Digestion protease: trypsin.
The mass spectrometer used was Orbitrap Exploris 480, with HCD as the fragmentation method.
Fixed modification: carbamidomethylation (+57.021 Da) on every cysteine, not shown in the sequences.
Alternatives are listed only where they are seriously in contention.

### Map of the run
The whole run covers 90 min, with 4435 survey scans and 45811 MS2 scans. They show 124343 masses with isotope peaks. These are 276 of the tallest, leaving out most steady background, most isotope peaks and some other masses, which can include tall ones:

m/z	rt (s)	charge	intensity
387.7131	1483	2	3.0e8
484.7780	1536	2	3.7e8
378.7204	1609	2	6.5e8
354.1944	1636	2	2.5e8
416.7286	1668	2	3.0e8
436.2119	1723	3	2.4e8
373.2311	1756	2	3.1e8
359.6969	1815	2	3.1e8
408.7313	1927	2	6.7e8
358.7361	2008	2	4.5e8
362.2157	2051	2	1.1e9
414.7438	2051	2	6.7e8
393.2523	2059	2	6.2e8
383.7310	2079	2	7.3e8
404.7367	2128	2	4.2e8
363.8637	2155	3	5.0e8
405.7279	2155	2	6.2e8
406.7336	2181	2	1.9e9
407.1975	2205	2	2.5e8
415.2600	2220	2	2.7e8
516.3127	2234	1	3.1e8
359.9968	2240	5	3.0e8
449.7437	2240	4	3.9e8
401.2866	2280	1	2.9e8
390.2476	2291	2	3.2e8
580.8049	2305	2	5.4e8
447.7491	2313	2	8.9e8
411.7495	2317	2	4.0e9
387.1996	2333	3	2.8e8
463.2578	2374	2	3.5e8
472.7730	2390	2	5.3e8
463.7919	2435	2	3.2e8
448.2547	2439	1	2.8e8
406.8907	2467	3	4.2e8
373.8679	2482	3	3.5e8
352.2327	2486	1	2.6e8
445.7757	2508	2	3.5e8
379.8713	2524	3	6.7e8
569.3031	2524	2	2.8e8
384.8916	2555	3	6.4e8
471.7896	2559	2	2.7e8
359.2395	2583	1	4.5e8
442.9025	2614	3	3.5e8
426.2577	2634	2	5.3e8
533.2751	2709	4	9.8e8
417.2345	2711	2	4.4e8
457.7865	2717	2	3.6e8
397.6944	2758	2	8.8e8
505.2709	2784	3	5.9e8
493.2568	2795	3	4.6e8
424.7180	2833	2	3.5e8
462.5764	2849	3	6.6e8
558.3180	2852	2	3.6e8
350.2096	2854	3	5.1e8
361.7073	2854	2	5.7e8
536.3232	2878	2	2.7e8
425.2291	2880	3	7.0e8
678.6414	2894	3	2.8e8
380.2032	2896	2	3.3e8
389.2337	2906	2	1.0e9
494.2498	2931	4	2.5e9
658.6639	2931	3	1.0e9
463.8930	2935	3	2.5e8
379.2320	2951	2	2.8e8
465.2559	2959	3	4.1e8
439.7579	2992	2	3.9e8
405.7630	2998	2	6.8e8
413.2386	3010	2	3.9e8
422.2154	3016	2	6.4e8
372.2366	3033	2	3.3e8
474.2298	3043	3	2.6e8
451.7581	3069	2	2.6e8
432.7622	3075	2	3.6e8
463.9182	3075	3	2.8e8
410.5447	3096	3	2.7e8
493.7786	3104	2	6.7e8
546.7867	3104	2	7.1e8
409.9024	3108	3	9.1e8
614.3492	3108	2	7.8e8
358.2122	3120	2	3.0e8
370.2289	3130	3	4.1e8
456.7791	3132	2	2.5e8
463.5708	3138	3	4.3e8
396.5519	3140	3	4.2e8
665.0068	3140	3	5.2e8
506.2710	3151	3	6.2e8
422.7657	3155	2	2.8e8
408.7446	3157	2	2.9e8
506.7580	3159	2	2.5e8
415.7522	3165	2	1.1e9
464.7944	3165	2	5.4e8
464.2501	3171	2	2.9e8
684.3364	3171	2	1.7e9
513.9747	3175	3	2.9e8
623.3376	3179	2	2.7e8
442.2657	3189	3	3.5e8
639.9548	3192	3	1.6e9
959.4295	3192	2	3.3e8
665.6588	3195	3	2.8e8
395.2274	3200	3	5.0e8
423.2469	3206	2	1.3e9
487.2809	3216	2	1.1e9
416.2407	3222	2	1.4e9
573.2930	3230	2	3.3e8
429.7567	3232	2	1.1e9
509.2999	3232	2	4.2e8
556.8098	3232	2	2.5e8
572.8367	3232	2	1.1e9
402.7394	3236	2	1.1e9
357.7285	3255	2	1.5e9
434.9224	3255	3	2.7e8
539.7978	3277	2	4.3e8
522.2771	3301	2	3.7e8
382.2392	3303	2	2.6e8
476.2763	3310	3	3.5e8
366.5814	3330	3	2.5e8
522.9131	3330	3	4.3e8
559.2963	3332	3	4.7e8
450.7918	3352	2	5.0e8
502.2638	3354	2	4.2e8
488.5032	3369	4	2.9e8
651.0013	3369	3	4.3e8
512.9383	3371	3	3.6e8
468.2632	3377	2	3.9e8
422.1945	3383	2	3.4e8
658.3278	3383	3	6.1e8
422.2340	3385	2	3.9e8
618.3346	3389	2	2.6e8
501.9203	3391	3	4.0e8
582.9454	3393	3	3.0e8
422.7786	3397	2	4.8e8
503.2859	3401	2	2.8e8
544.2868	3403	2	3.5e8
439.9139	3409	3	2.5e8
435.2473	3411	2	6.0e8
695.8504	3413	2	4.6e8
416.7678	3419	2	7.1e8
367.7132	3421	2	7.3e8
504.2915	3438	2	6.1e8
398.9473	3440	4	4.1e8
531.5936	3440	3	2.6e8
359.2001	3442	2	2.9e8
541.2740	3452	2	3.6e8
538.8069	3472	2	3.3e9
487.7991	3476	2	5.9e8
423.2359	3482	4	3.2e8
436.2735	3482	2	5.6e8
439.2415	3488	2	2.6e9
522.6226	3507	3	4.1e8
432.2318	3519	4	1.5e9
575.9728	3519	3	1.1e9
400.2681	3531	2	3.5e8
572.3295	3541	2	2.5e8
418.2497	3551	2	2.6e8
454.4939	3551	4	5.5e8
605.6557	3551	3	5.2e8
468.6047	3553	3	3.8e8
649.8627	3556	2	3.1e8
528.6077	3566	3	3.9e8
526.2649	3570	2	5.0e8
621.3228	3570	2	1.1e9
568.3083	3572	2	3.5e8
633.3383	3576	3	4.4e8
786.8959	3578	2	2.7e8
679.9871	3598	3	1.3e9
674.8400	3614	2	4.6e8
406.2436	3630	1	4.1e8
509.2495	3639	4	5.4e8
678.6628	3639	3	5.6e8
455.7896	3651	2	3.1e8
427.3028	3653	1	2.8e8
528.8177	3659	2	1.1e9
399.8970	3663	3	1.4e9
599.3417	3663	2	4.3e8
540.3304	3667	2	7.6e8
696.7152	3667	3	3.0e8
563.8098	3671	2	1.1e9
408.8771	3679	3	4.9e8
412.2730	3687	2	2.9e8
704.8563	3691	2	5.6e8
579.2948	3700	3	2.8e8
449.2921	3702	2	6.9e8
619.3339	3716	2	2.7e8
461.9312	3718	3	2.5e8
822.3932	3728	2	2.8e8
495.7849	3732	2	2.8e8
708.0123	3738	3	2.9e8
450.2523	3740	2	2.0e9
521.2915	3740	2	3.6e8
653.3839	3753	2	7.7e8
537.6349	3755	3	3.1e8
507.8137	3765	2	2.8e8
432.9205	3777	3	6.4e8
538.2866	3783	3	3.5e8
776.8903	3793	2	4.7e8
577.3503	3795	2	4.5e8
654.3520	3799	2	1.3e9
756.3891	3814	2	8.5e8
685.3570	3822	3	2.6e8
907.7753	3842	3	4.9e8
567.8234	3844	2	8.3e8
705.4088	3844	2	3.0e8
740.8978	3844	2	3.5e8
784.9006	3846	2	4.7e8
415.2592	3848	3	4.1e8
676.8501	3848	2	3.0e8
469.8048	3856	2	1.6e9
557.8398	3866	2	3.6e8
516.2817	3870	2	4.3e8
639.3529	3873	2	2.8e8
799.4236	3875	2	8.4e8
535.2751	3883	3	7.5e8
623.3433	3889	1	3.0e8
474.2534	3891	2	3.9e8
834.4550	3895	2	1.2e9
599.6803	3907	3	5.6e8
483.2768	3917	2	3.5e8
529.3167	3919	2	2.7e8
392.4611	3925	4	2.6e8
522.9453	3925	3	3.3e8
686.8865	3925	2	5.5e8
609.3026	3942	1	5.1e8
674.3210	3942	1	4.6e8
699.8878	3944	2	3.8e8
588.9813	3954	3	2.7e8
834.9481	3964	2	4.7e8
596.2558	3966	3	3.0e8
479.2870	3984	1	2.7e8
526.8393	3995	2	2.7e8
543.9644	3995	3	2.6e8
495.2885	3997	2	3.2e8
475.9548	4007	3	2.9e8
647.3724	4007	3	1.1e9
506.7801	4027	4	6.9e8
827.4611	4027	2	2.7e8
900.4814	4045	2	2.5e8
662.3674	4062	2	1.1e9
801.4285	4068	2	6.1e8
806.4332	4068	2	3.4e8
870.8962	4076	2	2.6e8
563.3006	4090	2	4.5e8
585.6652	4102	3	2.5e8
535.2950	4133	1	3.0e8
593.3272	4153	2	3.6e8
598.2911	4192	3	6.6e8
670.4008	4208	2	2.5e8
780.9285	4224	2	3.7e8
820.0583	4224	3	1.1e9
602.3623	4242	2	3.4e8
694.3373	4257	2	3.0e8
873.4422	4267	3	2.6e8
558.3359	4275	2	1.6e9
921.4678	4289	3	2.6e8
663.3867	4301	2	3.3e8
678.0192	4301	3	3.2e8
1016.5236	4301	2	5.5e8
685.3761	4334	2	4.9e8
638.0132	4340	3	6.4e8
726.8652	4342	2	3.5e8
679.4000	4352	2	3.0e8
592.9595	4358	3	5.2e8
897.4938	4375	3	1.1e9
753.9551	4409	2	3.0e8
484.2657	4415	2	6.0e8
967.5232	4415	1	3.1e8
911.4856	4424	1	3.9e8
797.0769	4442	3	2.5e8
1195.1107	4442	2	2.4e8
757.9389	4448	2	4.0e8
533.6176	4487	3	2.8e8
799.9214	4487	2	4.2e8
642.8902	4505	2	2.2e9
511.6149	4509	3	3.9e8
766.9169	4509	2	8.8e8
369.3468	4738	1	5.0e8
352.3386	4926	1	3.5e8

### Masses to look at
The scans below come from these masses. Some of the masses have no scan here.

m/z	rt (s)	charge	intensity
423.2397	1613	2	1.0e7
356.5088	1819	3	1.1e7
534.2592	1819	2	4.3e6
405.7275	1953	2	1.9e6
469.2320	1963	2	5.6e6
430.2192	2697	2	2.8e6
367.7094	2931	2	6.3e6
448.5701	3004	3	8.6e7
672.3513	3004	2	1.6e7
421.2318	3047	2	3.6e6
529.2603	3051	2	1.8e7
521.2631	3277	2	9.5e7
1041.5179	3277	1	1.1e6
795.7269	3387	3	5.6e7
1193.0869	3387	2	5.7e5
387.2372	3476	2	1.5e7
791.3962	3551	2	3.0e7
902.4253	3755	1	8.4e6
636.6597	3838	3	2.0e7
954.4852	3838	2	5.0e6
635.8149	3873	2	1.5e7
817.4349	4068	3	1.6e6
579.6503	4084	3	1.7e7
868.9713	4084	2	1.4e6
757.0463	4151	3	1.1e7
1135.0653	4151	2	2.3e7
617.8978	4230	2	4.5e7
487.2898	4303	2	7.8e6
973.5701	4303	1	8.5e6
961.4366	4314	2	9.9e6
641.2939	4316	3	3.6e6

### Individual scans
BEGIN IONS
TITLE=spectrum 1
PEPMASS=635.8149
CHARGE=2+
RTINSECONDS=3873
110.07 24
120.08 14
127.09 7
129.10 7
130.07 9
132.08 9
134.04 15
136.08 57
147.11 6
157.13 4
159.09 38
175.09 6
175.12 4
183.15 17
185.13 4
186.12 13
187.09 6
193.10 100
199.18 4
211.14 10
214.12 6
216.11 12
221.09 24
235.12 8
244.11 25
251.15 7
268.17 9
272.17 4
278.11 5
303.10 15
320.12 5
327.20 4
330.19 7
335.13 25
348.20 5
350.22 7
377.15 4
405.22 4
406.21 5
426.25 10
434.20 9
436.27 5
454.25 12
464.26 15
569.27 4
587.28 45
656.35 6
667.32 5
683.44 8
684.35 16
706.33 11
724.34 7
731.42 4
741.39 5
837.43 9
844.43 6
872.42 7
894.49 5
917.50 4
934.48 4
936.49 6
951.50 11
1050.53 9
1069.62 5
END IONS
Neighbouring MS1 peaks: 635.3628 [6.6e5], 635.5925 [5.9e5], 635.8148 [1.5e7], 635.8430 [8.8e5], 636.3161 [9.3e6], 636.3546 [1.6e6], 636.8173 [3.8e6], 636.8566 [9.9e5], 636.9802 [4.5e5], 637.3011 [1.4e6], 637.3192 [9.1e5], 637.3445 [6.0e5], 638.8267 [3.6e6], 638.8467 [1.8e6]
Proposed peptides:
1) GYNVLHPIGWD (confidence 99%)
Matched peaks:
H immonium: 110.07
y1: 134.04
Y immonium: 136.08
W immonium: 159.09
int. PI-CO: 183.15
int. NV-CO: 186.12
a2: 193.10
int. PI: 211.14
int. NV: 214.12
int. GW-CO: 216.11
b2: 221.09
int. HP: 235.12
int. GW: 244.11
int. LH: 251.15
int. PIG: 268.17
int. YN: 278.11
y2: 320.12
int. NVL: 327.20
b3: 335.13
int. LHP: 348.20
int. VLH: 350.22
y3: 377.15
int. HPIG: 405.22
a4: 406.21
b4: 434.20
int. PIGW: 454.25
int. NVLH: 464.26
y5-H2O: 569.27
y5: 587.28
a6: 656.35
b6-NH3: 667.32
b6: 684.35
y6-H2O: 706.33
y6: 724.34
y7: 837.43
b8: 894.49
b9-NH3: 934.48
y8: 936.49
b9: 951.50
y9: 1050.53

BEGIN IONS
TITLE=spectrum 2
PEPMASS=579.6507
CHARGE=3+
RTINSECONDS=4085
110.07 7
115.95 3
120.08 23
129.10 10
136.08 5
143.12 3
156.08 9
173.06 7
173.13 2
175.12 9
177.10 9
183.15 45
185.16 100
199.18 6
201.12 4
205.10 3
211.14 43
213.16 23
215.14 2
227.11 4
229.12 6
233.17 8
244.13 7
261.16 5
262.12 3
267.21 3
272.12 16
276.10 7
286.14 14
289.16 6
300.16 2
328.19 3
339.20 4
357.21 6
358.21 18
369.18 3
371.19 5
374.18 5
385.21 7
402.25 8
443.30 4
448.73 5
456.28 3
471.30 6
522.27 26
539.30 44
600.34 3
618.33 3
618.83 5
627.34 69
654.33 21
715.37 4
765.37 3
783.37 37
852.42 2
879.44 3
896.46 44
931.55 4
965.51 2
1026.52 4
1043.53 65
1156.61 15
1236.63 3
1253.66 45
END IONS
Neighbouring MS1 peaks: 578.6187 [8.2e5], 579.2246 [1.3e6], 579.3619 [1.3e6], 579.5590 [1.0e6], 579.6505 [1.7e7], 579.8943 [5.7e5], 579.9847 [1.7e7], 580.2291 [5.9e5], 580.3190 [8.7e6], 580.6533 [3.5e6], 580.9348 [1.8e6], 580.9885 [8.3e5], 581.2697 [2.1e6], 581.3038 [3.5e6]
Proposed peptides:
1) VIDGVPLFLEDHLNR (confidence 99%)
Matched peaks:
H immonium: 110.07
F immonium: 120.08
int. DG: 173.06
y1: 175.12
int. PL-CO: 183.15
a2: 185.16
int. ID-CO: 201.12
int. PL: 211.14
b2: 213.16
int. ID: 229.12
int. LF-CO: 233.17
int. LF: 261.16
int. DGV: 272.12
int. IDG: 286.14
y2: 289.16
b3: 328.19
a4: 357.21
int. PLF: 358.21
int. DGVP: 369.18
b4: 385.21
y3: 402.25
y7²⁺: 448.73
int. PLFL: 471.30
y8²⁺: 522.27
y4: 539.30
int. PLFLE: 600.34
y10-H2O²⁺: 618.33
y10-NH3²⁺: 618.83
y10²⁺: 627.34
y5: 654.33
int. PLFLED: 715.37
y6-H2O: 765.37
y6: 783.37
y7: 896.46
y8: 1043.53
y9: 1156.61
y10-NH3: 1236.63
y10: 1253.66

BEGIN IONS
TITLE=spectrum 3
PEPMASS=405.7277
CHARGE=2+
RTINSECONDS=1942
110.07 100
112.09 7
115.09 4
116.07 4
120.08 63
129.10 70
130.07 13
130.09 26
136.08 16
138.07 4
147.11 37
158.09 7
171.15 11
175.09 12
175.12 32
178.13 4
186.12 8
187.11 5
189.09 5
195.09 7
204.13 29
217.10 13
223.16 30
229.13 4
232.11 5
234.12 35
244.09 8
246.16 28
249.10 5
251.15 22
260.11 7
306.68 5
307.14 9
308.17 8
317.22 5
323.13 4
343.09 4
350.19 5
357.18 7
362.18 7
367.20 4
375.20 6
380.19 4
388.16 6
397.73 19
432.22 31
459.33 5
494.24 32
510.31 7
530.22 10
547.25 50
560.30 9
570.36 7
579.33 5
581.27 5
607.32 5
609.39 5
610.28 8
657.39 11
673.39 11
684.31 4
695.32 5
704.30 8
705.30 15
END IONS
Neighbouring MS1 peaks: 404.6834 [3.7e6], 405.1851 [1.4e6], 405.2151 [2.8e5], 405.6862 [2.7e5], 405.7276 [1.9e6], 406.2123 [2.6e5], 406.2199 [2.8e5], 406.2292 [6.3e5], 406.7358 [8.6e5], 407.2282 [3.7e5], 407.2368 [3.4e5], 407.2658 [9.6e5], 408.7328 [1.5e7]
Proposed peptides:
1) HIENIGK (confidence 99%)
Matched peaks:
H immonium: 110.07
y1-H2O: 129.10
y1-NH3: 130.09
y1: 147.11
y2-H2O: 186.12
y2-NH3: 187.11
y2: 204.13
a2: 223.16
b2: 251.15
y3: 317.22
int. IEN: 357.18
b3-H2O: 362.18
b3: 380.19
b4: 494.24
y5: 560.30
a5: 579.33
b5: 607.32
y6: 673.39

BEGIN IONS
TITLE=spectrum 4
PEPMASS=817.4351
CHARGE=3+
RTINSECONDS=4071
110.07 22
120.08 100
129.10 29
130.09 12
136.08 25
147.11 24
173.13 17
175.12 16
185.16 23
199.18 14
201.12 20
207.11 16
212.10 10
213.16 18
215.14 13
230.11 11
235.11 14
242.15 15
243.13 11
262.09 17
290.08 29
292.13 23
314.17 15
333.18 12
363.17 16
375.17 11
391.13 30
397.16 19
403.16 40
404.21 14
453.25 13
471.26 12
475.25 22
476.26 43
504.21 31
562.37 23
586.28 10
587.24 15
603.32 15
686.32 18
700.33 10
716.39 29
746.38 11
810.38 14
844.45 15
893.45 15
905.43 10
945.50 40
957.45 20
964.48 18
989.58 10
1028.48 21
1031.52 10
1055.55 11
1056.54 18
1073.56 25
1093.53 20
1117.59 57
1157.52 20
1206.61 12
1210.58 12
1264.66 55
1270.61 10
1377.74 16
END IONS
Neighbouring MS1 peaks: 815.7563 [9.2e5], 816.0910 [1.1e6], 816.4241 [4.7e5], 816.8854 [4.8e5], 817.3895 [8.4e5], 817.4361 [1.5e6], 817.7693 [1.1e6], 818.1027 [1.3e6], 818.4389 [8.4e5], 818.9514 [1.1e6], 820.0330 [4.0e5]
Proposed peptides:
1) VLIVHPEDVDFIQTQLQAAGEK (confidence 99%)
Matched peaks:
H immonium: 110.07
F immonium: 120.08
y1-H2O: 129.10
y1-NH3: 130.09
y1: 147.11
a2: 185.16
int. QT-H2O: 212.10
b2: 213.16
int. QT: 230.11
int. IQ: 242.15
y3: 333.18
y4: 404.21
int. IQTQ: 471.26
y5: 475.25
b5: 562.37
y6-NH3: 586.28
y7: 716.39
y8: 844.45
y9: 945.50
y10-H2O: 1055.55
y10-NH3: 1056.54
y10: 1073.56
b10: 1117.59
b11: 1264.66
b12: 1377.74

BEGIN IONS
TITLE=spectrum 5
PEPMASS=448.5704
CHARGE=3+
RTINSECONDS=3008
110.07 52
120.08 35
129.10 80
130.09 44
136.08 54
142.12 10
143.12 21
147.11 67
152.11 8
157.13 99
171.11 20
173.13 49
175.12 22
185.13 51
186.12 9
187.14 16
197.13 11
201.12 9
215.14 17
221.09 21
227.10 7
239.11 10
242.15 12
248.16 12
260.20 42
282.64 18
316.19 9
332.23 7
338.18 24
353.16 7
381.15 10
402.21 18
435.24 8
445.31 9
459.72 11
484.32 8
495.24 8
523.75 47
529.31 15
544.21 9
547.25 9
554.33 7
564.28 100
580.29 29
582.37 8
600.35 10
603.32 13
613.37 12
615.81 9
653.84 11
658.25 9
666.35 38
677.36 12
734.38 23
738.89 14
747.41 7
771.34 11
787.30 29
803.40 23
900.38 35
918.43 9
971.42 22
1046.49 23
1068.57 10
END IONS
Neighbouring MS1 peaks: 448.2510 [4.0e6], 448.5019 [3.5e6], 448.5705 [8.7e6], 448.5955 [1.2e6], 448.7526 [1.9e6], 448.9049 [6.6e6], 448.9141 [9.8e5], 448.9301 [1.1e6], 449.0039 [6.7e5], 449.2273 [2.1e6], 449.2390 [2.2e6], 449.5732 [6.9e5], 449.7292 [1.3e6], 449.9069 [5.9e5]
Proposed peptides:
1) IALGADHGGYELK (confidence 99%)
Matched peaks:
H immonium: 110.07
y1-H2O: 129.10
y1-NH3: 130.09
Y immonium: 136.08
int. LG-CO: 143.12
y1: 147.11
a2: 157.13
int. LG: 171.11
b2: 185.13
int. GY: 221.09
int. ALG: 242.15
y2: 260.20
int. GADH: 381.15
y7²⁺: 402.21
y8²⁺: 459.72
y9²⁺: 495.24
y10²⁺: 523.75
y11²⁺: 580.29
y12²⁺: 615.81
y6: 666.35
y7: 803.40
y8: 918.43
y10: 1046.49

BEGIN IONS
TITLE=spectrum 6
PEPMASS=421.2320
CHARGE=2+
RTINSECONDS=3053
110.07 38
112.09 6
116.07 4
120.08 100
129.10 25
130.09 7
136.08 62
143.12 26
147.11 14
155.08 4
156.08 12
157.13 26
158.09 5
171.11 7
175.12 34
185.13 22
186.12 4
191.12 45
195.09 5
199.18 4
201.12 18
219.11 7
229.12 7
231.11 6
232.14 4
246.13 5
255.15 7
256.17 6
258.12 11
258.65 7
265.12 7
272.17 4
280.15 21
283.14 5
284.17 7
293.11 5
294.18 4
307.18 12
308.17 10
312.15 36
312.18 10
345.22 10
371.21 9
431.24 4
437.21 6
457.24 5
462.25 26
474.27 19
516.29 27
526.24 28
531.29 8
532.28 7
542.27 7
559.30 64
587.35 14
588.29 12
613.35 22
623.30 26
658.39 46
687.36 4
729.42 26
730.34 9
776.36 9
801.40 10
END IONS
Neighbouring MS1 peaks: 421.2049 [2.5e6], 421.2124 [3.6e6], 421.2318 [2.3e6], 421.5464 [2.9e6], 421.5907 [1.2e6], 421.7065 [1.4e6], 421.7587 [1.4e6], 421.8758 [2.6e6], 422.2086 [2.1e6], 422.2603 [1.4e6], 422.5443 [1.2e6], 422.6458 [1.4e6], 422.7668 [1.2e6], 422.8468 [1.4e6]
Proposed peptides:
1) VEPPFPR (confidence 85%)
Matched peaks:
R-NH3 immonium: 112.09
F immonium: 120.08
y1-NH3: 158.09
y1: 175.12
a2: 201.12
b2: 229.12
y2-NH3: 255.15
y4²⁺: 258.65
y2: 272.17
y5²⁺: 307.18
y4: 516.29
y5: 613.35

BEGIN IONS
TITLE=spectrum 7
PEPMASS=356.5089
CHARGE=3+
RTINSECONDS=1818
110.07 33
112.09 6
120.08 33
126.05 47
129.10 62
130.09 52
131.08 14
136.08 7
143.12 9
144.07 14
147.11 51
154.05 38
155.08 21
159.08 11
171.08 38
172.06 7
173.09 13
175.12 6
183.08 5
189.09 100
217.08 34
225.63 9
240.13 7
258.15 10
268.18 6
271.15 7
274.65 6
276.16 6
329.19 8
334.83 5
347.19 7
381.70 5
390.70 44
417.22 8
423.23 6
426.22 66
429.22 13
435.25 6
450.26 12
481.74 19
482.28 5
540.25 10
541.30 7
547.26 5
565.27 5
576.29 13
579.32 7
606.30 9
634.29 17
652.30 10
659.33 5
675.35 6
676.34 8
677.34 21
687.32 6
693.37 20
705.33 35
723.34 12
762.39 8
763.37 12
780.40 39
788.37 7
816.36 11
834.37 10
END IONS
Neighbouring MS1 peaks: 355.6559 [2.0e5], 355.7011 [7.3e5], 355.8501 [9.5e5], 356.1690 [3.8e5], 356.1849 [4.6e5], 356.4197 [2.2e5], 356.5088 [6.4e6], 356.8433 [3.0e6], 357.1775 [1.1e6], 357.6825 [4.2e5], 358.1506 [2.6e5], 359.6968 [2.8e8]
Proposed peptides:
1) SEASNRFEK (confidence 99%)
Matched peaks:
R-NH3 immonium: 112.09
F immonium: 120.08
y1-H2O: 129.10
y1-NH3: 130.09
int. AS-CO: 131.08
y1: 147.11
int. AS: 159.08
a2: 189.09
b2: 217.08
y2-H2O: 258.15
int. NR: 271.15
y2: 276.16
y5²⁺: 347.19
y6-H2O²⁺: 381.70
y6²⁺: 390.70
y7-H2O²⁺: 417.22
y3: 423.23
y7²⁺: 426.22
int. ASNR: 429.22
y8-H2O²⁺: 481.74
int. NRFE: 547.26
y4: 579.32
y5-H2O: 675.35
y5-NH3: 676.34
y5: 693.37
y6-H2O: 762.39
y6-NH3: 763.37
y6: 780.40

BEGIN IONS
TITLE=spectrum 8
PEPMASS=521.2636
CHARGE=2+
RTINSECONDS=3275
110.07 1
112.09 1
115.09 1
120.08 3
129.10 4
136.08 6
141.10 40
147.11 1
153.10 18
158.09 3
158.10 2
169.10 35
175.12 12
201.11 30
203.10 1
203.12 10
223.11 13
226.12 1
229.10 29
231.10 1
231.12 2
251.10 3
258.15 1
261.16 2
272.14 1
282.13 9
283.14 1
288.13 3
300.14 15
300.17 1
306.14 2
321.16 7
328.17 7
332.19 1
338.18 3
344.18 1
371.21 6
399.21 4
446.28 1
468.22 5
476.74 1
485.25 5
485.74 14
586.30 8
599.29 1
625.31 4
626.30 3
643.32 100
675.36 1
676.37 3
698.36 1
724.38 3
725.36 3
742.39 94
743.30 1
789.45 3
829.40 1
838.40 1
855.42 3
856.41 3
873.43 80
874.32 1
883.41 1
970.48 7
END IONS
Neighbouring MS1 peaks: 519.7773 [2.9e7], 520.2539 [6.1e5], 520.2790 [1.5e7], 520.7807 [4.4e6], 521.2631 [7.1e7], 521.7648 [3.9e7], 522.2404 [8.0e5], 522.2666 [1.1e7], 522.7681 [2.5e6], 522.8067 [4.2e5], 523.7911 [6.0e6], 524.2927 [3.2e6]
Proposed peptides:
1) APMVGTFYR (confidence 99%)
Matched peaks:
R-NH3 immonium: 112.09
F immonium: 120.08
Y immonium: 136.08
a2: 141.10
y1-NH3: 158.09
b2: 169.10
y1: 175.12
int. PM-CO: 201.11
int. MV-CO: 203.12
int. PM: 229.10
int. MV: 231.12
int. VGT: 258.15
a3: 272.14
b3-H2O: 282.13
int. GTF-H2O: 288.13
b3: 300.14
int. GTF: 306.14
y2-NH3: 321.16
int. PMV: 328.17
y2: 338.18
a4: 371.21
b4: 399.21
y3-NH3: 468.22
y8-H2O²⁺: 476.74
y3: 485.25
y8²⁺: 485.74
y4: 586.30
y5-H2O: 625.31
y5-NH3: 626.30
y5: 643.32
y6-H2O: 724.38
y6-NH3: 725.36
y6: 742.39
y7-H2O: 855.42
y7-NH3: 856.41
y7: 873.43
y8: 970.48

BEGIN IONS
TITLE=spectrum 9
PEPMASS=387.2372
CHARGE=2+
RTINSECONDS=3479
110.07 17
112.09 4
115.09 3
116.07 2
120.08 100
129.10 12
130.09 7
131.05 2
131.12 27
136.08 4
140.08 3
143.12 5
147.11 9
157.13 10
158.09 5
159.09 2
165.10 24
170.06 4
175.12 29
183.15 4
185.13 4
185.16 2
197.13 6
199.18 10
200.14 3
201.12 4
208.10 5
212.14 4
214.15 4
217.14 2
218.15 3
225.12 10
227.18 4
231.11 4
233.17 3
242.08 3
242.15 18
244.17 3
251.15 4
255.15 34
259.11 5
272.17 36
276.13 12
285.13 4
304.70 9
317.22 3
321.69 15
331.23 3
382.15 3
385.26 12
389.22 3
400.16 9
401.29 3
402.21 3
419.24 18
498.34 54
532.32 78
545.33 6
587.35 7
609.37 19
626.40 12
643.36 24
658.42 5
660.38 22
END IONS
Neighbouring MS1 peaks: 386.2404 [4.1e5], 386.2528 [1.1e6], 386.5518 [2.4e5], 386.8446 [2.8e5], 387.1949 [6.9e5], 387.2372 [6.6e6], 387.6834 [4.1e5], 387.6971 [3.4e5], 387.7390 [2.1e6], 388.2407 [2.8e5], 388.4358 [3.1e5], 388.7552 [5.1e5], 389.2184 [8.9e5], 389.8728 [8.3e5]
Proposed peptides:
1) AGLFRPI (confidence 55%)
Matched peaks:
R-NH3 immonium: 112.09
F immonium: 120.08
a3: 214.15
b3: 242.15
b6²⁺: 321.69
y3: 385.26
b4: 389.22
y4: 532.32

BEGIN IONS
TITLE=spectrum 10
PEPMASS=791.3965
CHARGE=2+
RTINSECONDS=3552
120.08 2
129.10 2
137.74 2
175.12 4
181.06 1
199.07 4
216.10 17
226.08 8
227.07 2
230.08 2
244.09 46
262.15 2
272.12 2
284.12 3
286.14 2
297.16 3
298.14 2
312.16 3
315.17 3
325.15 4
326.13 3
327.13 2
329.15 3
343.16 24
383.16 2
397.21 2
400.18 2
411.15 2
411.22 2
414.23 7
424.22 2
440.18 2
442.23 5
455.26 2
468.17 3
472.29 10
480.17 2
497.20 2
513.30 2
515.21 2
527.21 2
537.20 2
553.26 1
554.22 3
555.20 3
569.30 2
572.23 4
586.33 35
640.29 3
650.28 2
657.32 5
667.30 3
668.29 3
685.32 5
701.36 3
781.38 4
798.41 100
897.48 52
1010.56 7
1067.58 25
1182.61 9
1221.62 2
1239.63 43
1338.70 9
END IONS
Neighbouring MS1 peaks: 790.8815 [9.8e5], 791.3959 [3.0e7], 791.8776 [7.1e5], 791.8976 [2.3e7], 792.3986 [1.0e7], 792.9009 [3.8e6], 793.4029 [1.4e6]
Proposed peptides:
1) NEVGDGIVPDNPLSR (confidence 99%)
Matched peaks:
y1: 175.12
a2: 216.10
b2-H2O: 226.08
b2-NH3: 227.07
int. DN: 230.08
b2: 244.09
y2: 262.15
int. VGD: 272.12
int. EVG: 286.14
int. VPD: 312.16
a3: 315.17
b3-H2O: 325.15
b3-NH3: 326.13
int. PDN: 327.13
int. VGDG: 329.15
b3: 343.16
b4-NH3: 383.16
b4: 400.18
y4-NH3: 455.26
y4: 472.29
b5-H2O: 497.20
b5: 515.21
b6-H2O: 554.22
b6-NH3: 555.20
y5-NH3: 569.30
b6: 572.23
y5: 586.33
a7: 657.32
b7-H2O: 667.30
b7-NH3: 668.29
b7: 685.32
y6: 701.36
y7-NH3: 781.38
y7: 798.41
y8: 897.48
y9: 1010.56
y10: 1067.58
y11: 1182.61
y12-H2O: 1221.62
y12: 1239.63
y13: 1338.70

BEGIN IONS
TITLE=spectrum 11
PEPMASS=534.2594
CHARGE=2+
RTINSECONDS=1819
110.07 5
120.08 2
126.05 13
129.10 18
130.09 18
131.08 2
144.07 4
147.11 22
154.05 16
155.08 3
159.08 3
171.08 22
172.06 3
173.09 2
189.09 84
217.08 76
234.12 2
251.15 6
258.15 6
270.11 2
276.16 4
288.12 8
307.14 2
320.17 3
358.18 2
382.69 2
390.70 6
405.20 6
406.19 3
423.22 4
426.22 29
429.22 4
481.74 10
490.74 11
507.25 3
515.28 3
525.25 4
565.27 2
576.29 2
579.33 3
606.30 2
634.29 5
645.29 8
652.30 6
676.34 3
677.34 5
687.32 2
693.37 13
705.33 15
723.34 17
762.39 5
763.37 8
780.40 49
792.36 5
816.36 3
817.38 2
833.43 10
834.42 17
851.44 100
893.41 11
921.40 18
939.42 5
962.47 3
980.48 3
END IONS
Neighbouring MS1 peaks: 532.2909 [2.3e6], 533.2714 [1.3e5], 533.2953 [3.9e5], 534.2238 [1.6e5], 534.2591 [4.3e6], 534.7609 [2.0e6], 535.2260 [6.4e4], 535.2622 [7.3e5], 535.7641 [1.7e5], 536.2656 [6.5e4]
Same neutral mass as scan 7, in a different charge state and at about the same time. Recurring here: scan 7's y1, y2, y3, y4, y5, y6, y6²⁺ and y7²⁺.
Proposed peptides:
1) SEASNRFEK (confidence 99%)
Matched peaks:
F immonium: 120.08
y1-H2O: 129.10
y1-NH3: 130.09
int. AS-CO: 131.08
y1: 147.11
int. AS: 159.08
a2: 189.09
b2: 217.08
y2-H2O: 258.15
b3-H2O: 270.11
y2: 276.16
b3: 288.12
int. SNR: 358.18
y6²⁺: 390.70
y3-NH3: 406.19
y3: 423.22
y7²⁺: 426.22
int. ASNR: 429.22
y8-H2O²⁺: 481.74
y8²⁺: 490.74
prec-H2O²⁺: 525.25
y4: 579.33
b6: 645.29
y5-NH3: 676.34
y5: 693.37
y6-H2O: 762.39
y6-NH3: 763.37
y6: 780.40
b7: 792.36
y7-H2O: 833.43
y7-NH3: 834.42
y7: 851.44
a8: 893.41
b8: 921.40
y8-H2O: 962.47
y8: 980.48

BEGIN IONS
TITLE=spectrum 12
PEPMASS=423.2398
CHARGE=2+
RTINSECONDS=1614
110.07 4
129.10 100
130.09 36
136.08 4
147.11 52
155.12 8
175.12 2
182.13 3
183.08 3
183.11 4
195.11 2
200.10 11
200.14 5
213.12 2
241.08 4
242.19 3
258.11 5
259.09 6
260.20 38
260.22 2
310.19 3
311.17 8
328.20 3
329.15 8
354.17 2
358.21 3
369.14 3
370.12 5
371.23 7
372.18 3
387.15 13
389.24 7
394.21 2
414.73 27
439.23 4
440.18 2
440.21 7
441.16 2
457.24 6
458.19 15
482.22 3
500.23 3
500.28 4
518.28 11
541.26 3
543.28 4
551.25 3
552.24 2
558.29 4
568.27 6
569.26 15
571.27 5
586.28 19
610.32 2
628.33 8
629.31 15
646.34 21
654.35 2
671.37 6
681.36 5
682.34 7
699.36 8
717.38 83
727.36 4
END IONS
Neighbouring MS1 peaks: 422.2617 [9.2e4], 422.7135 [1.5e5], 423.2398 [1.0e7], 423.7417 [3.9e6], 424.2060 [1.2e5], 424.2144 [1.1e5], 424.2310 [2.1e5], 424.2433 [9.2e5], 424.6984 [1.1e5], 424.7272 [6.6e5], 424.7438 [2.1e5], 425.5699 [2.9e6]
Proposed peptides:
1) KAQEELK (confidence 99%)
Matched peaks:
y1-H2O: 129.10
y1-NH3: 130.09
y1: 147.11
b2-H2O: 182.13
b2-NH3: 183.11
int. AQ: 200.10
b2: 200.14
int. EE-H2O: 241.08
y2-H2O: 242.19
int. QE: 258.11
int. EE: 259.09
y2: 260.20
b3-H2O: 310.19
b3-NH3: 311.17
b3: 328.20
int. AQE: 329.15
int. EEL-H2O: 354.17
int. QEE-H2O: 369.14
y3-H2O: 371.23
int. EEL: 372.18
int. QEE: 387.15
y3: 389.24
prec-NH3²⁺: 414.73
b4-H2O: 439.23
b4-NH3: 440.21
b4: 457.24
int. AQEE: 458.19
int. QEEL: 500.23
y4-H2O: 500.28
y4: 518.28
a5: 558.29
b5-H2O: 568.27
b5-NH3: 569.26
b5: 586.28
y5-H2O: 628.33
y5-NH3: 629.31
y5: 646.34
a6: 671.37
b6-H2O: 681.36
b6-NH3: 682.34
b6: 699.36
y6: 717.38

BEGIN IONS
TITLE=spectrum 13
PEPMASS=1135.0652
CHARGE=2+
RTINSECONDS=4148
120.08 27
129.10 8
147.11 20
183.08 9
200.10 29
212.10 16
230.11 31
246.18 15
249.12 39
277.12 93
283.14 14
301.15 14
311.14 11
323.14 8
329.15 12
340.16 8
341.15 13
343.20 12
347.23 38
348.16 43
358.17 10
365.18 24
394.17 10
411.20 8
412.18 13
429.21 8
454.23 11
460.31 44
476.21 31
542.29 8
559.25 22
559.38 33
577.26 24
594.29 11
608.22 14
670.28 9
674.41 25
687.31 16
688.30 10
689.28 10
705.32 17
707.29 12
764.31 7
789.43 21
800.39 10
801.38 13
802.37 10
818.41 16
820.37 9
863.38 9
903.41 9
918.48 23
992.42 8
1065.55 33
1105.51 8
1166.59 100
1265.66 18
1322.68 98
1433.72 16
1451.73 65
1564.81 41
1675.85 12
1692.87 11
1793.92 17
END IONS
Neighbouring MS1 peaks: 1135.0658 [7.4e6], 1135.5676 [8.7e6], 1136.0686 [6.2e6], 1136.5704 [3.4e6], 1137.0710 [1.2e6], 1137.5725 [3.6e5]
Proposed peptides:
1) FEAQTQLEGVTFEDDVLTVK (confidence 99%)
Matched peaks:
F immonium: 120.08
y1-H2O: 129.10
y1: 147.11
int. AQ: 200.10
int. QT-H2O: 212.10
int. QT: 230.11
y2: 246.18
a2: 249.12
b2: 277.12
int. AQT-H2O: 283.14
int. AQT: 301.15
int. EAQ-H2O: 311.14
int. EAQ: 329.15
int. QTQ-H2O: 340.16
int. TQL: 343.20
y3: 347.23
b3: 348.16
int. QTQ: 358.17
int. AQTQ: 429.21
y4: 460.31
b4: 476.21
b5-H2O: 559.25
y5: 559.38
b5: 577.26
y6: 674.41
b6-H2O: 687.31
b6-NH3: 688.30
b6: 705.32
y7: 789.43
b7-H2O: 800.39
b7-NH3: 801.38
b7: 818.41
y8: 918.48
y9: 1065.55
y10: 1166.59
y11: 1265.66
y12: 1322.68
y13-H2O: 1433.72
y13: 1451.73
y14: 1564.81
y15-NH3: 1675.85
y15: 1692.87
y16: 1793.92

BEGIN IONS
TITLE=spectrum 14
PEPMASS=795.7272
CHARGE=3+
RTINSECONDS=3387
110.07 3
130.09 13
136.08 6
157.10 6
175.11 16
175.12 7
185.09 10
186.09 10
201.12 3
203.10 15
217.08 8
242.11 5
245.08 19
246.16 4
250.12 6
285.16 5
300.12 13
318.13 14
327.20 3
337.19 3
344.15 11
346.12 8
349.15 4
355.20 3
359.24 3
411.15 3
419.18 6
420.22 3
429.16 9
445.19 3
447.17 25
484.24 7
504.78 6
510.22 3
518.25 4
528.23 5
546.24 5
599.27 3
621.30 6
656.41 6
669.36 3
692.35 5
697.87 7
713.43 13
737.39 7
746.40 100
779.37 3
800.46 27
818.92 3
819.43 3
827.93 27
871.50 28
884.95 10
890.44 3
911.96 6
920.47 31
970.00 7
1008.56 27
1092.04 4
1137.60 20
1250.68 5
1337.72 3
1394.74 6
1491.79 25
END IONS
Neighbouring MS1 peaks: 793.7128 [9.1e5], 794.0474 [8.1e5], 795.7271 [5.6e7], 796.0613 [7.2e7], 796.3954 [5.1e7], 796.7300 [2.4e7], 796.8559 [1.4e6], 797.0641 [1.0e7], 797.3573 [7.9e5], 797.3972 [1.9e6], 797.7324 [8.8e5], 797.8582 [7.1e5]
Proposed peptides:
1) TTDEVANYPGSIEHASGPSLIAR (confidence 99%)
Matched peaks:
H immonium: 110.07
Y immonium: 136.08
a2: 175.11
y1: 175.12
b2-H2O: 185.09
int. AN: 186.09
int. SI: 201.12
b2: 203.10
int. TD: 217.08
int. PGS: 242.11
int. DE: 245.08
y2: 246.16
int. VAN: 285.16
b3-H2O: 300.12
b3: 318.13
int. DEV: 344.15
int. TDE: 346.12
int. ANY: 349.15
int. PGSI: 355.20
y3: 359.24
a4: 419.18
b4-H2O: 429.16
int. TDEV: 445.19
b4: 447.17
int. PGSIE: 484.24
y10²⁺: 504.78
a5: 518.25
b5-H2O: 528.23
b5: 546.24
b6-H2O: 599.27
int. PGSIEH: 621.30
y6: 656.41
y13²⁺: 669.36
y14²⁺: 697.87
y7: 713.43
y15-H2O²⁺: 737.39
y15²⁺: 746.40
y8: 800.46
y16-H2O²⁺: 818.92
y16-H2O²⁺ isotope: 819.43
y16²⁺: 827.93
y9: 871.50
y17²⁺: 884.95
y18-NH3²⁺: 911.96
y18²⁺: 920.47
y19²⁺: 970.00
y10: 1008.56
y21²⁺: 1092.04
y11: 1137.60
y12: 1250.68
y13: 1337.72
y14: 1394.74
y15: 1491.79

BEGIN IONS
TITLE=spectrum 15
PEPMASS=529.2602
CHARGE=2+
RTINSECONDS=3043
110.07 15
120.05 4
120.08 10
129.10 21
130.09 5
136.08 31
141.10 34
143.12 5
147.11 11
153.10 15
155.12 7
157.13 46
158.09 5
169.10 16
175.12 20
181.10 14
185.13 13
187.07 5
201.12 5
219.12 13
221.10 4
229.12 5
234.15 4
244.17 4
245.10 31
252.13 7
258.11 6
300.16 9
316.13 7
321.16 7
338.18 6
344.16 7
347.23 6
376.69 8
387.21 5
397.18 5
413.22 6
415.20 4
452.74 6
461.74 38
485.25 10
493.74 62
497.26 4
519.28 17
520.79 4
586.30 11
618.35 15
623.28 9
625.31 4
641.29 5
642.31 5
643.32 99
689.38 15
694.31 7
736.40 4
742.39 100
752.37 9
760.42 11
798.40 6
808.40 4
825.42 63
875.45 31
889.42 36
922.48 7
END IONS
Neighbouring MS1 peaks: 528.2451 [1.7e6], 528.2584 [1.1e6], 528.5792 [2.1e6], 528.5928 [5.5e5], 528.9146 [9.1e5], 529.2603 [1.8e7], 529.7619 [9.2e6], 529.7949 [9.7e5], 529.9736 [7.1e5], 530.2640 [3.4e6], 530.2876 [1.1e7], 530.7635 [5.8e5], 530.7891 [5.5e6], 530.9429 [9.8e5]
Compared with scan 8, this peptide measures about 15.99 Da heavier. Shared peaks include that scan's b2, y1, y2, y3, y4, y5 and y6. Shifted by that mass, divided by the ion's charge: scan 8's b3 to 316.13, b4 to 415.20, y7 to 889.42, y8²⁺ to 493.74.
Proposed peptides:
1) APM(+15.99)VGTFYR (confidence 99%)
Matched peaks:
F immonium: 120.08
Y immonium: 136.08
a2: 141.10
y1-NH3: 158.09
b2: 169.10
y1: 175.12
int. PM(+15.99): 245.10
b3-CH4SO: 252.13
b3: 316.13
y2-NH3: 321.16
y2: 338.18
int. PM(+15.99)V: 344.16
a4: 387.21
b4: 415.20
y8-CH4SO²⁺: 461.74
y3: 485.25
y8²⁺: 493.74
prec-CH4SO²⁺: 497.26
y4: 586.30
y5-H2O: 625.31
y5: 643.32
y6: 742.39
y7-CH4SO: 825.42
y7: 889.42
y8-CH4SO: 922.48

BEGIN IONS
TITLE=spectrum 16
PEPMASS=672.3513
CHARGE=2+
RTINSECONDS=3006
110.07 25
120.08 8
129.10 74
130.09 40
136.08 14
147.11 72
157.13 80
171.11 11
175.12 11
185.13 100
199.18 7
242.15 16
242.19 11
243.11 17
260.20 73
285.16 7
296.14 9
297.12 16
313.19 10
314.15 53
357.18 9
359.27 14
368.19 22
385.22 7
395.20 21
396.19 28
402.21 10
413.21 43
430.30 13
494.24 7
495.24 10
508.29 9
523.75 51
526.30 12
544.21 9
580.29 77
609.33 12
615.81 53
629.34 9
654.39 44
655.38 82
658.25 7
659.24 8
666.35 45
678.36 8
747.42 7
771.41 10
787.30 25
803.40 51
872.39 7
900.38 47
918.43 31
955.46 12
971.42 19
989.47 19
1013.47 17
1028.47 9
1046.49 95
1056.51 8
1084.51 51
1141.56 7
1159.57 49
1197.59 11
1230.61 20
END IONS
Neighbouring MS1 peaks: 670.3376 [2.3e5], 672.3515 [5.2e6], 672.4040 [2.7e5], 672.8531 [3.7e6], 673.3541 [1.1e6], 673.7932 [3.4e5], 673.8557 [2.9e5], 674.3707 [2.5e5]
Same neutral mass as scan 5, at another charge and at about the same time. Shared peaks include scan 5's y7, y7²⁺, y8, y9²⁺, y10, y10²⁺, y11²⁺ and y12²⁺.
Proposed peptides:
1) IALGADHGGYELK (confidence 99%)
Matched peaks:
H immonium: 110.07
y1-H2O: 129.10
y1-NH3: 130.09
Y immonium: 136.08
y1: 147.11
a2: 157.13
int. LG: 171.11
b2: 185.13
int. ALG: 242.15
y2-H2O: 242.19
y2: 260.20
int. ALGA: 313.19
int. LGAD: 357.18
b8²⁺: 368.19
y7²⁺: 402.21
y9²⁺: 495.24
y10²⁺: 523.75
y11²⁺: 580.29
y5: 609.33
y12²⁺: 615.81
y6: 666.35
b7: 678.36
y7: 803.40
y8: 918.43
b10: 955.46
y9: 989.47
y10-H2O: 1028.47
y10: 1046.49
a11: 1056.51
b11: 1084.51
y11-H2O: 1141.56
y11: 1159.57
b12: 1197.59
y12: 1230.61

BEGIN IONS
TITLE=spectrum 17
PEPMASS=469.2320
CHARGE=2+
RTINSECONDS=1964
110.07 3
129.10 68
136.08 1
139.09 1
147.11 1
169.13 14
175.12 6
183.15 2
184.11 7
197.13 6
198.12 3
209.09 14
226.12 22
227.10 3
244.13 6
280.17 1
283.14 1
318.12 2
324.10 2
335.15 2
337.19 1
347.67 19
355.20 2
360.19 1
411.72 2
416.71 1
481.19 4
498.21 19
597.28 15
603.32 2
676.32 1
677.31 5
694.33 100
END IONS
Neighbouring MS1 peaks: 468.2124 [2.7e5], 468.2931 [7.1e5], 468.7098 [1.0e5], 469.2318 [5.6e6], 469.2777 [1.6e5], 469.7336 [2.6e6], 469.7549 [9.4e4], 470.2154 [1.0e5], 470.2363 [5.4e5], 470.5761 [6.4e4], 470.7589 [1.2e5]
Proposed peptides:
1) DKPVYCR (confidence 99%)
Matched peaks:
Y immonium: 136.08
int. PV-CO: 169.13
y1: 175.12
int. PV: 197.13
b2-H2O: 226.12
b2-NH3: 227.10
b2: 244.13
y2-NH3: 318.12
int. YC: 324.10
y2: 335.15
y5²⁺: 347.67
int. PVY: 360.19
y6²⁺: 411.72
y3-NH3: 481.19
y3: 498.21
y4: 597.28
y5-NH3: 677.31
y5: 694.33

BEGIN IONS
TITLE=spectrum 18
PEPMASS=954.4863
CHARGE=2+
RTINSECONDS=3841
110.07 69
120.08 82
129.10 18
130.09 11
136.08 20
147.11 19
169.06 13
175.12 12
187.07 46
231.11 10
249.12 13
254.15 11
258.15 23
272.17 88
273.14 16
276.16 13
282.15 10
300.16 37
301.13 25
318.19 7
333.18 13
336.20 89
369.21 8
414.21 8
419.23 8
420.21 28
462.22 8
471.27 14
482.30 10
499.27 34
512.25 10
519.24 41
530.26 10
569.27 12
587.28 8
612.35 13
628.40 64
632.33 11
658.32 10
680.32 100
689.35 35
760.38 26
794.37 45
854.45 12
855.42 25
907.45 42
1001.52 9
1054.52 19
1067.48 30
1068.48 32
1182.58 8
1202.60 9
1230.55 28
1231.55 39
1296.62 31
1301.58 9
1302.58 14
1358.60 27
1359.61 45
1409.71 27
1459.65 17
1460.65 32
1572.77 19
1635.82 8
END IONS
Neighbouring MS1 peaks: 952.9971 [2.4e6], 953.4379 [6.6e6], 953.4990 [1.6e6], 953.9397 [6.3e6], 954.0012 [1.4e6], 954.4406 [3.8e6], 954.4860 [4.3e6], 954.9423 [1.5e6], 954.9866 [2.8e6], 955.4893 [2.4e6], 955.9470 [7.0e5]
Proposed peptides:
1) VVHYINQFFAGIGGEEK (confidence 99%)
Matched peaks:
H immonium: 110.07
F immonium: 120.08
y1-H2O: 129.10
y1-NH3: 130.09
Y immonium: 136.08
y1: 147.11
y2-H2O: 258.15
int. HY-CO: 273.14
y2: 276.16
int. HY: 301.13
b3-H2O: 318.19
b3: 336.20
int. HYI: 414.21
y4: 462.22
a4: 471.27
b4: 499.27
y5: 519.24
b5: 612.35
y6: 632.33
y7: 689.35
y8: 760.38
b7: 854.45
y15²⁺: 855.42
y9: 907.45
b8: 1001.52
y10: 1054.52
y11: 1182.58
b10-NH3: 1202.60
y12: 1296.62
y13: 1409.71
y14: 1572.77
Probably mixed in: EGLFTGAYCINPYSGEK (2+, m/z 953.44): b2 187.07, b3 300.16, y3 333.18, y4 420.21, y6 680.32, y7 794.37, y9 1067.48, y10 1230.55, y11 1301.58, y12 1358.60, y13 1459.65

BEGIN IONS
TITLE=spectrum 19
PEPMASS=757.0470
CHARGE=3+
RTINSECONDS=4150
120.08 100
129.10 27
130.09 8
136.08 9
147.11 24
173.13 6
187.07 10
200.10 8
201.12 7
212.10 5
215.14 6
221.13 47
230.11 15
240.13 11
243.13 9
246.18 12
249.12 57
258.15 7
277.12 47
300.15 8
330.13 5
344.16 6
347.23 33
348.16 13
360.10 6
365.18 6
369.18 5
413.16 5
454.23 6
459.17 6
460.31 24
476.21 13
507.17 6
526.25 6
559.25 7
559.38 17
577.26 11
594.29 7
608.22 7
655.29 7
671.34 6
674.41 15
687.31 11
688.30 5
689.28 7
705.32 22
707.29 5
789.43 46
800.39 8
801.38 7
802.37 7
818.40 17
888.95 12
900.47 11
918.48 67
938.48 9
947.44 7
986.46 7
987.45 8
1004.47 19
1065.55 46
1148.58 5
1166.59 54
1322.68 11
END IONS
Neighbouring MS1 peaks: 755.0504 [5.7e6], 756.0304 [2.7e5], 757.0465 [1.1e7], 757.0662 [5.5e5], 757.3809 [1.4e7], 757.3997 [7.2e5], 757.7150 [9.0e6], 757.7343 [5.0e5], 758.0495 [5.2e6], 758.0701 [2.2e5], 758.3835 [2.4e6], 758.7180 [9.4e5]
The same neutral mass as scan 13, at another charge and at about the same time. Recurring here: scan 13's y4, y5, y6, y7, y8, y9, y10 and y12.
Proposed peptides:
1) FEAQTQLEGVTFEDDVLTVK (confidence 99%)
Matched peaks:
F immonium: 120.08
y1-H2O: 129.10
y1-NH3: 130.09
y1: 147.11
int. VT-CO: 173.13
int. EG: 187.07
int. AQ: 200.10
int. VT: 201.12
int. QT-H2O: 212.10
int. LT: 215.14
int. QT: 230.11
int. GVT-H2O: 240.13
int. LE: 243.13
y2: 246.18
a2: 249.12
int. GVT: 258.15
b2: 277.12
int. LEG: 300.15
int. DDV: 330.13
y3: 347.23
b3: 348.16
int. EDD: 360.10
int. EDDV: 459.17
y4: 460.31
b4: 476.21
int. FEDD: 507.17
b5-H2O: 559.25
y5: 559.38
b5: 577.26
y6: 674.41
b6-H2O: 687.31
b6: 705.32
y7: 789.43
b7-H2O: 800.39
b7-NH3: 801.38
b7: 818.40
y16-NH3²⁺: 888.95
y8-H2O: 900.47
y8: 918.48
b8: 947.44
b9-H2O: 986.46
b9-NH3: 987.45
b9: 1004.47
y9: 1065.55
y10-H2O: 1148.58
y10: 1166.59
y12: 1322.68

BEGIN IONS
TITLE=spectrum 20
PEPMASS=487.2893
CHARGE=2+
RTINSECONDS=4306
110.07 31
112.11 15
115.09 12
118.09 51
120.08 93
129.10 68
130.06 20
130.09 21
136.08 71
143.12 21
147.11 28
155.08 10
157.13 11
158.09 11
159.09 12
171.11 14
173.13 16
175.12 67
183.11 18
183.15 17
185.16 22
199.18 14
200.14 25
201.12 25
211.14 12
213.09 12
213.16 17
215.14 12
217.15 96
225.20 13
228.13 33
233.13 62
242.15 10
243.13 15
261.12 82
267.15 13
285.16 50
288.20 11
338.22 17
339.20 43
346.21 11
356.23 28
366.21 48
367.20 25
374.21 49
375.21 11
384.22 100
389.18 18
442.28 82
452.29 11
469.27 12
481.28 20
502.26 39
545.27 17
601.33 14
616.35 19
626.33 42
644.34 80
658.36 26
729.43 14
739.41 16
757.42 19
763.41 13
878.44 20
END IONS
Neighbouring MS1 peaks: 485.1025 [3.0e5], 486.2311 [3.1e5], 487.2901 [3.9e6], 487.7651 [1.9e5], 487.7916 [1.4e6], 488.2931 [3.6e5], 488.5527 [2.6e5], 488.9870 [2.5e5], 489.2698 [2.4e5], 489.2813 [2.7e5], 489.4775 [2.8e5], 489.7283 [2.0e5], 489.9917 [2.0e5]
Proposed peptides:
1) QVGVPYIVV (confidence 99%)
Matched peaks:
y1: 118.09
Y immonium: 136.08
a2: 200.14
y2: 217.15
b2: 228.13
b3-H2O: 267.15
b3: 285.16
a4: 356.23
b4-H2O: 366.21
b4-NH3: 367.20
int. PYI: 374.21
b4: 384.22
b5: 481.28
a6: 616.35
b6-H2O: 626.33
b6: 644.34
a7: 729.43
b7-H2O: 739.41
b7: 757.42

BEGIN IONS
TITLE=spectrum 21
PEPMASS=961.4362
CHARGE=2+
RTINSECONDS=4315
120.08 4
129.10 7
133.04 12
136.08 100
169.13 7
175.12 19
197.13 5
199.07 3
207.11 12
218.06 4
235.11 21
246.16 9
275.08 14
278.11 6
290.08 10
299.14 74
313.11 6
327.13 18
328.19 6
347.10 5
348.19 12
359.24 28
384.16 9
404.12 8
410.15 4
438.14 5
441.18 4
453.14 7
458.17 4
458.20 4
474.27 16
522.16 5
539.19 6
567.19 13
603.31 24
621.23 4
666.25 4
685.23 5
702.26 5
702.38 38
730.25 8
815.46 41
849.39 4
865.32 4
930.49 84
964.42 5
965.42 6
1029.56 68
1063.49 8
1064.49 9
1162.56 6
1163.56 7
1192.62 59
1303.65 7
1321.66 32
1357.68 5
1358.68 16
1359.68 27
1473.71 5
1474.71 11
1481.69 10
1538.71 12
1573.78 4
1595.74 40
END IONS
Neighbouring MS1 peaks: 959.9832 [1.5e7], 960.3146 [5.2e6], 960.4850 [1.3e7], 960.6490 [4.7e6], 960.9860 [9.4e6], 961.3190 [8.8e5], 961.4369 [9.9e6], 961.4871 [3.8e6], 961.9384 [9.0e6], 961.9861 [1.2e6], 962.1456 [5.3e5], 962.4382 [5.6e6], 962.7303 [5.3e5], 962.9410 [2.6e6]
Proposed peptides:
1) YYGGCEYVDIVEDLAR (confidence 99%)
Matched peaks:
C(cam) immonium: 133.04
Y immonium: 136.08
y1: 175.12
int. GC: 218.06
y2: 246.16
int. GGC: 275.08
int. YGG: 278.11
int. CE: 290.08
a2: 299.14
b2: 327.13
int. VDI: 328.19
int. GCE: 347.10
y3: 359.24
b3: 384.16
int. GGCE: 404.12
int. YGGC: 438.14
b4: 441.18
int. CEY: 453.14
y4: 474.27
y5: 603.31
y6: 702.38
b6: 730.25
y7: 815.46
y8: 930.49
y9: 1029.56
y10: 1192.62
y11-H2O: 1303.65
y11: 1321.66
y12: 1481.69
y13: 1538.71
y14: 1595.74

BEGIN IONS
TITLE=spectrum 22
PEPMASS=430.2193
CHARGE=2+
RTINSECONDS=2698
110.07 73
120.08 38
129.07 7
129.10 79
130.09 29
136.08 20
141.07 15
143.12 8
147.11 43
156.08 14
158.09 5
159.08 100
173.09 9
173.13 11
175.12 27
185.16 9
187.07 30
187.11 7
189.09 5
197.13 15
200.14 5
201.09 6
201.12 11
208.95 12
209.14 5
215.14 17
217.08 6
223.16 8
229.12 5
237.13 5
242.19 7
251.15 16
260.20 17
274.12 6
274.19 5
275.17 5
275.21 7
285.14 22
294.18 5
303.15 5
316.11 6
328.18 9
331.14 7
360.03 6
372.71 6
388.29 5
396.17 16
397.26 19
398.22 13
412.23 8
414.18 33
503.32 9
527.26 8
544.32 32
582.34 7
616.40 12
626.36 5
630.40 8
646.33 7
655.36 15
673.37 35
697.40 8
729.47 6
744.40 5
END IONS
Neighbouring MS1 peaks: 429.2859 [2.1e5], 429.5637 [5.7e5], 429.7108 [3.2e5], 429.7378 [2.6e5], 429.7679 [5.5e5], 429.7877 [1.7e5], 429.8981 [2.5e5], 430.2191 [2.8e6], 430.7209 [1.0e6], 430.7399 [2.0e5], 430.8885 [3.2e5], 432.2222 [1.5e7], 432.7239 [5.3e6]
Proposed peptides:
1) DAEFHLK (confidence 99%)
Matched peaks:
H immonium: 110.07
F immonium: 120.08
y1-H2O: 129.10
y1-NH3: 130.09
y1: 147.11
a2: 159.08
int. AE-CO: 173.09
b2: 187.07
int. AE: 201.09
int. HL-CO: 223.16
y2-H2O: 242.19
int. HL: 251.15
y2: 260.20
int. FH: 285.14
b3: 316.11
y5-H2O²⁺: 328.18
y6²⁺: 372.71
int. EFH-H2O: 396.17
y3: 397.26
int. FHL: 398.22
int. EFH: 414.18
int. EFHL: 527.26
y4: 544.32
y5-H2O: 655.36
y5: 673.37
y6: 744.40

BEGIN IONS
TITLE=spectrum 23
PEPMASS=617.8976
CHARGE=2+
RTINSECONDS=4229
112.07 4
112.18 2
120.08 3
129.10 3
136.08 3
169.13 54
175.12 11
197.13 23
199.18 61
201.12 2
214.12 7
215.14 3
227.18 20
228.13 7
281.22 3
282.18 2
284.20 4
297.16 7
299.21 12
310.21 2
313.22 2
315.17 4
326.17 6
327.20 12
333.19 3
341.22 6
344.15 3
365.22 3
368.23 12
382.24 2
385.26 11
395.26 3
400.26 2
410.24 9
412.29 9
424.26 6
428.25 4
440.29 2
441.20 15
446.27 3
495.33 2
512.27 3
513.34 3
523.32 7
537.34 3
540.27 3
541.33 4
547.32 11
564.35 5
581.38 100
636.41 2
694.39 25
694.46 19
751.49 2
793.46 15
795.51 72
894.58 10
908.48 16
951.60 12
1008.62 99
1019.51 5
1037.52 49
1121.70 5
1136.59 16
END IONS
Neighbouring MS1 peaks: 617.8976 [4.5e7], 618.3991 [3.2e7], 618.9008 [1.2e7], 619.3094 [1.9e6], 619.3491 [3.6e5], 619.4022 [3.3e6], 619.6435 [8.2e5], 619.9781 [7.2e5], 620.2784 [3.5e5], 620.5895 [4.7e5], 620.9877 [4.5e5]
Proposed peptides:
1) LLGGVTIPVPLR (confidence 99%)
Matched peaks:
int. PV-CO: 169.13
y1: 175.12
int. PV: 197.13
a2: 199.18
int. VT: 201.12
int. GGV: 214.12
int. TI: 215.14
b2: 227.18
int. LGG: 228.13
b3: 284.20
int. IPV: 310.21
a4: 313.22
int. GGVT: 315.17
int. LGGV: 327.20
b4: 341.22
y3-NH3: 368.23
y3: 385.26
a5: 412.29
b5: 440.29
a6: 513.34
b6-H2O: 523.32
b6: 541.33
y5-NH3: 564.35
y5: 581.38
b7-H2O: 636.41
y6: 694.46
y7: 795.51
y8: 894.58
y9: 951.60
y10: 1008.62
y11: 1121.70

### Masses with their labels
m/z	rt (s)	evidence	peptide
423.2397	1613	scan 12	KAQEELK
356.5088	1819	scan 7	SEASNRFEK
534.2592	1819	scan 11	SEASNRFEK
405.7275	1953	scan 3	HIENIGK
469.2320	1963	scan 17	DKPVYCR
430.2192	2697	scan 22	DAEFHLK
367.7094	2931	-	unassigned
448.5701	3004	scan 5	IALGADHGGYELK
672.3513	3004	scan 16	IALGADHGGYELK
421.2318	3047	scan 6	VEPPFPR
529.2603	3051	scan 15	APM(+15.99)VGTFYR
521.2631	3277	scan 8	APMVGTFYR
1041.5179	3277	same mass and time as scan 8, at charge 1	APMVGTFYR
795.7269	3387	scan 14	TTDEVANYPGSIEHASGPSLIAR
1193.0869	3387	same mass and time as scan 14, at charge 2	TTDEVANYPGSIEHASGPSLIAR
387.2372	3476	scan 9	AGLFRPI (uncertain)
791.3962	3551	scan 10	NEVGDGIVPDNPLSR
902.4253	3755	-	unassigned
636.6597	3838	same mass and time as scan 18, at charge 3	VVHYINQFFAGIGGEEK
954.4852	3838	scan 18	VVHYINQFFAGIGGEEK
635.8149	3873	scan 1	GYNVLHPIGWD
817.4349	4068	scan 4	VLIVHPEDVDFIQTQLQAAGEK
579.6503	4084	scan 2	VIDGVPLFLEDHLNR
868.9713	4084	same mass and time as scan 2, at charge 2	VIDGVPLFLEDHLNR
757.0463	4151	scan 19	FEAQTQLEGVTFEDDVLTVK
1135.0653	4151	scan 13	FEAQTQLEGVTFEDDVLTVK
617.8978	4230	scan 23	LLGGVTIPVPLR
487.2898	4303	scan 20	QVGVPYIVV
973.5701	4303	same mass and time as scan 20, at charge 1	QVGVPYIVV
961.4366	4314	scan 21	YYGGCEYVDIVEDLAR
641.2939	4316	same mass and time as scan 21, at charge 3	YYGGCEYVDIVEDLAR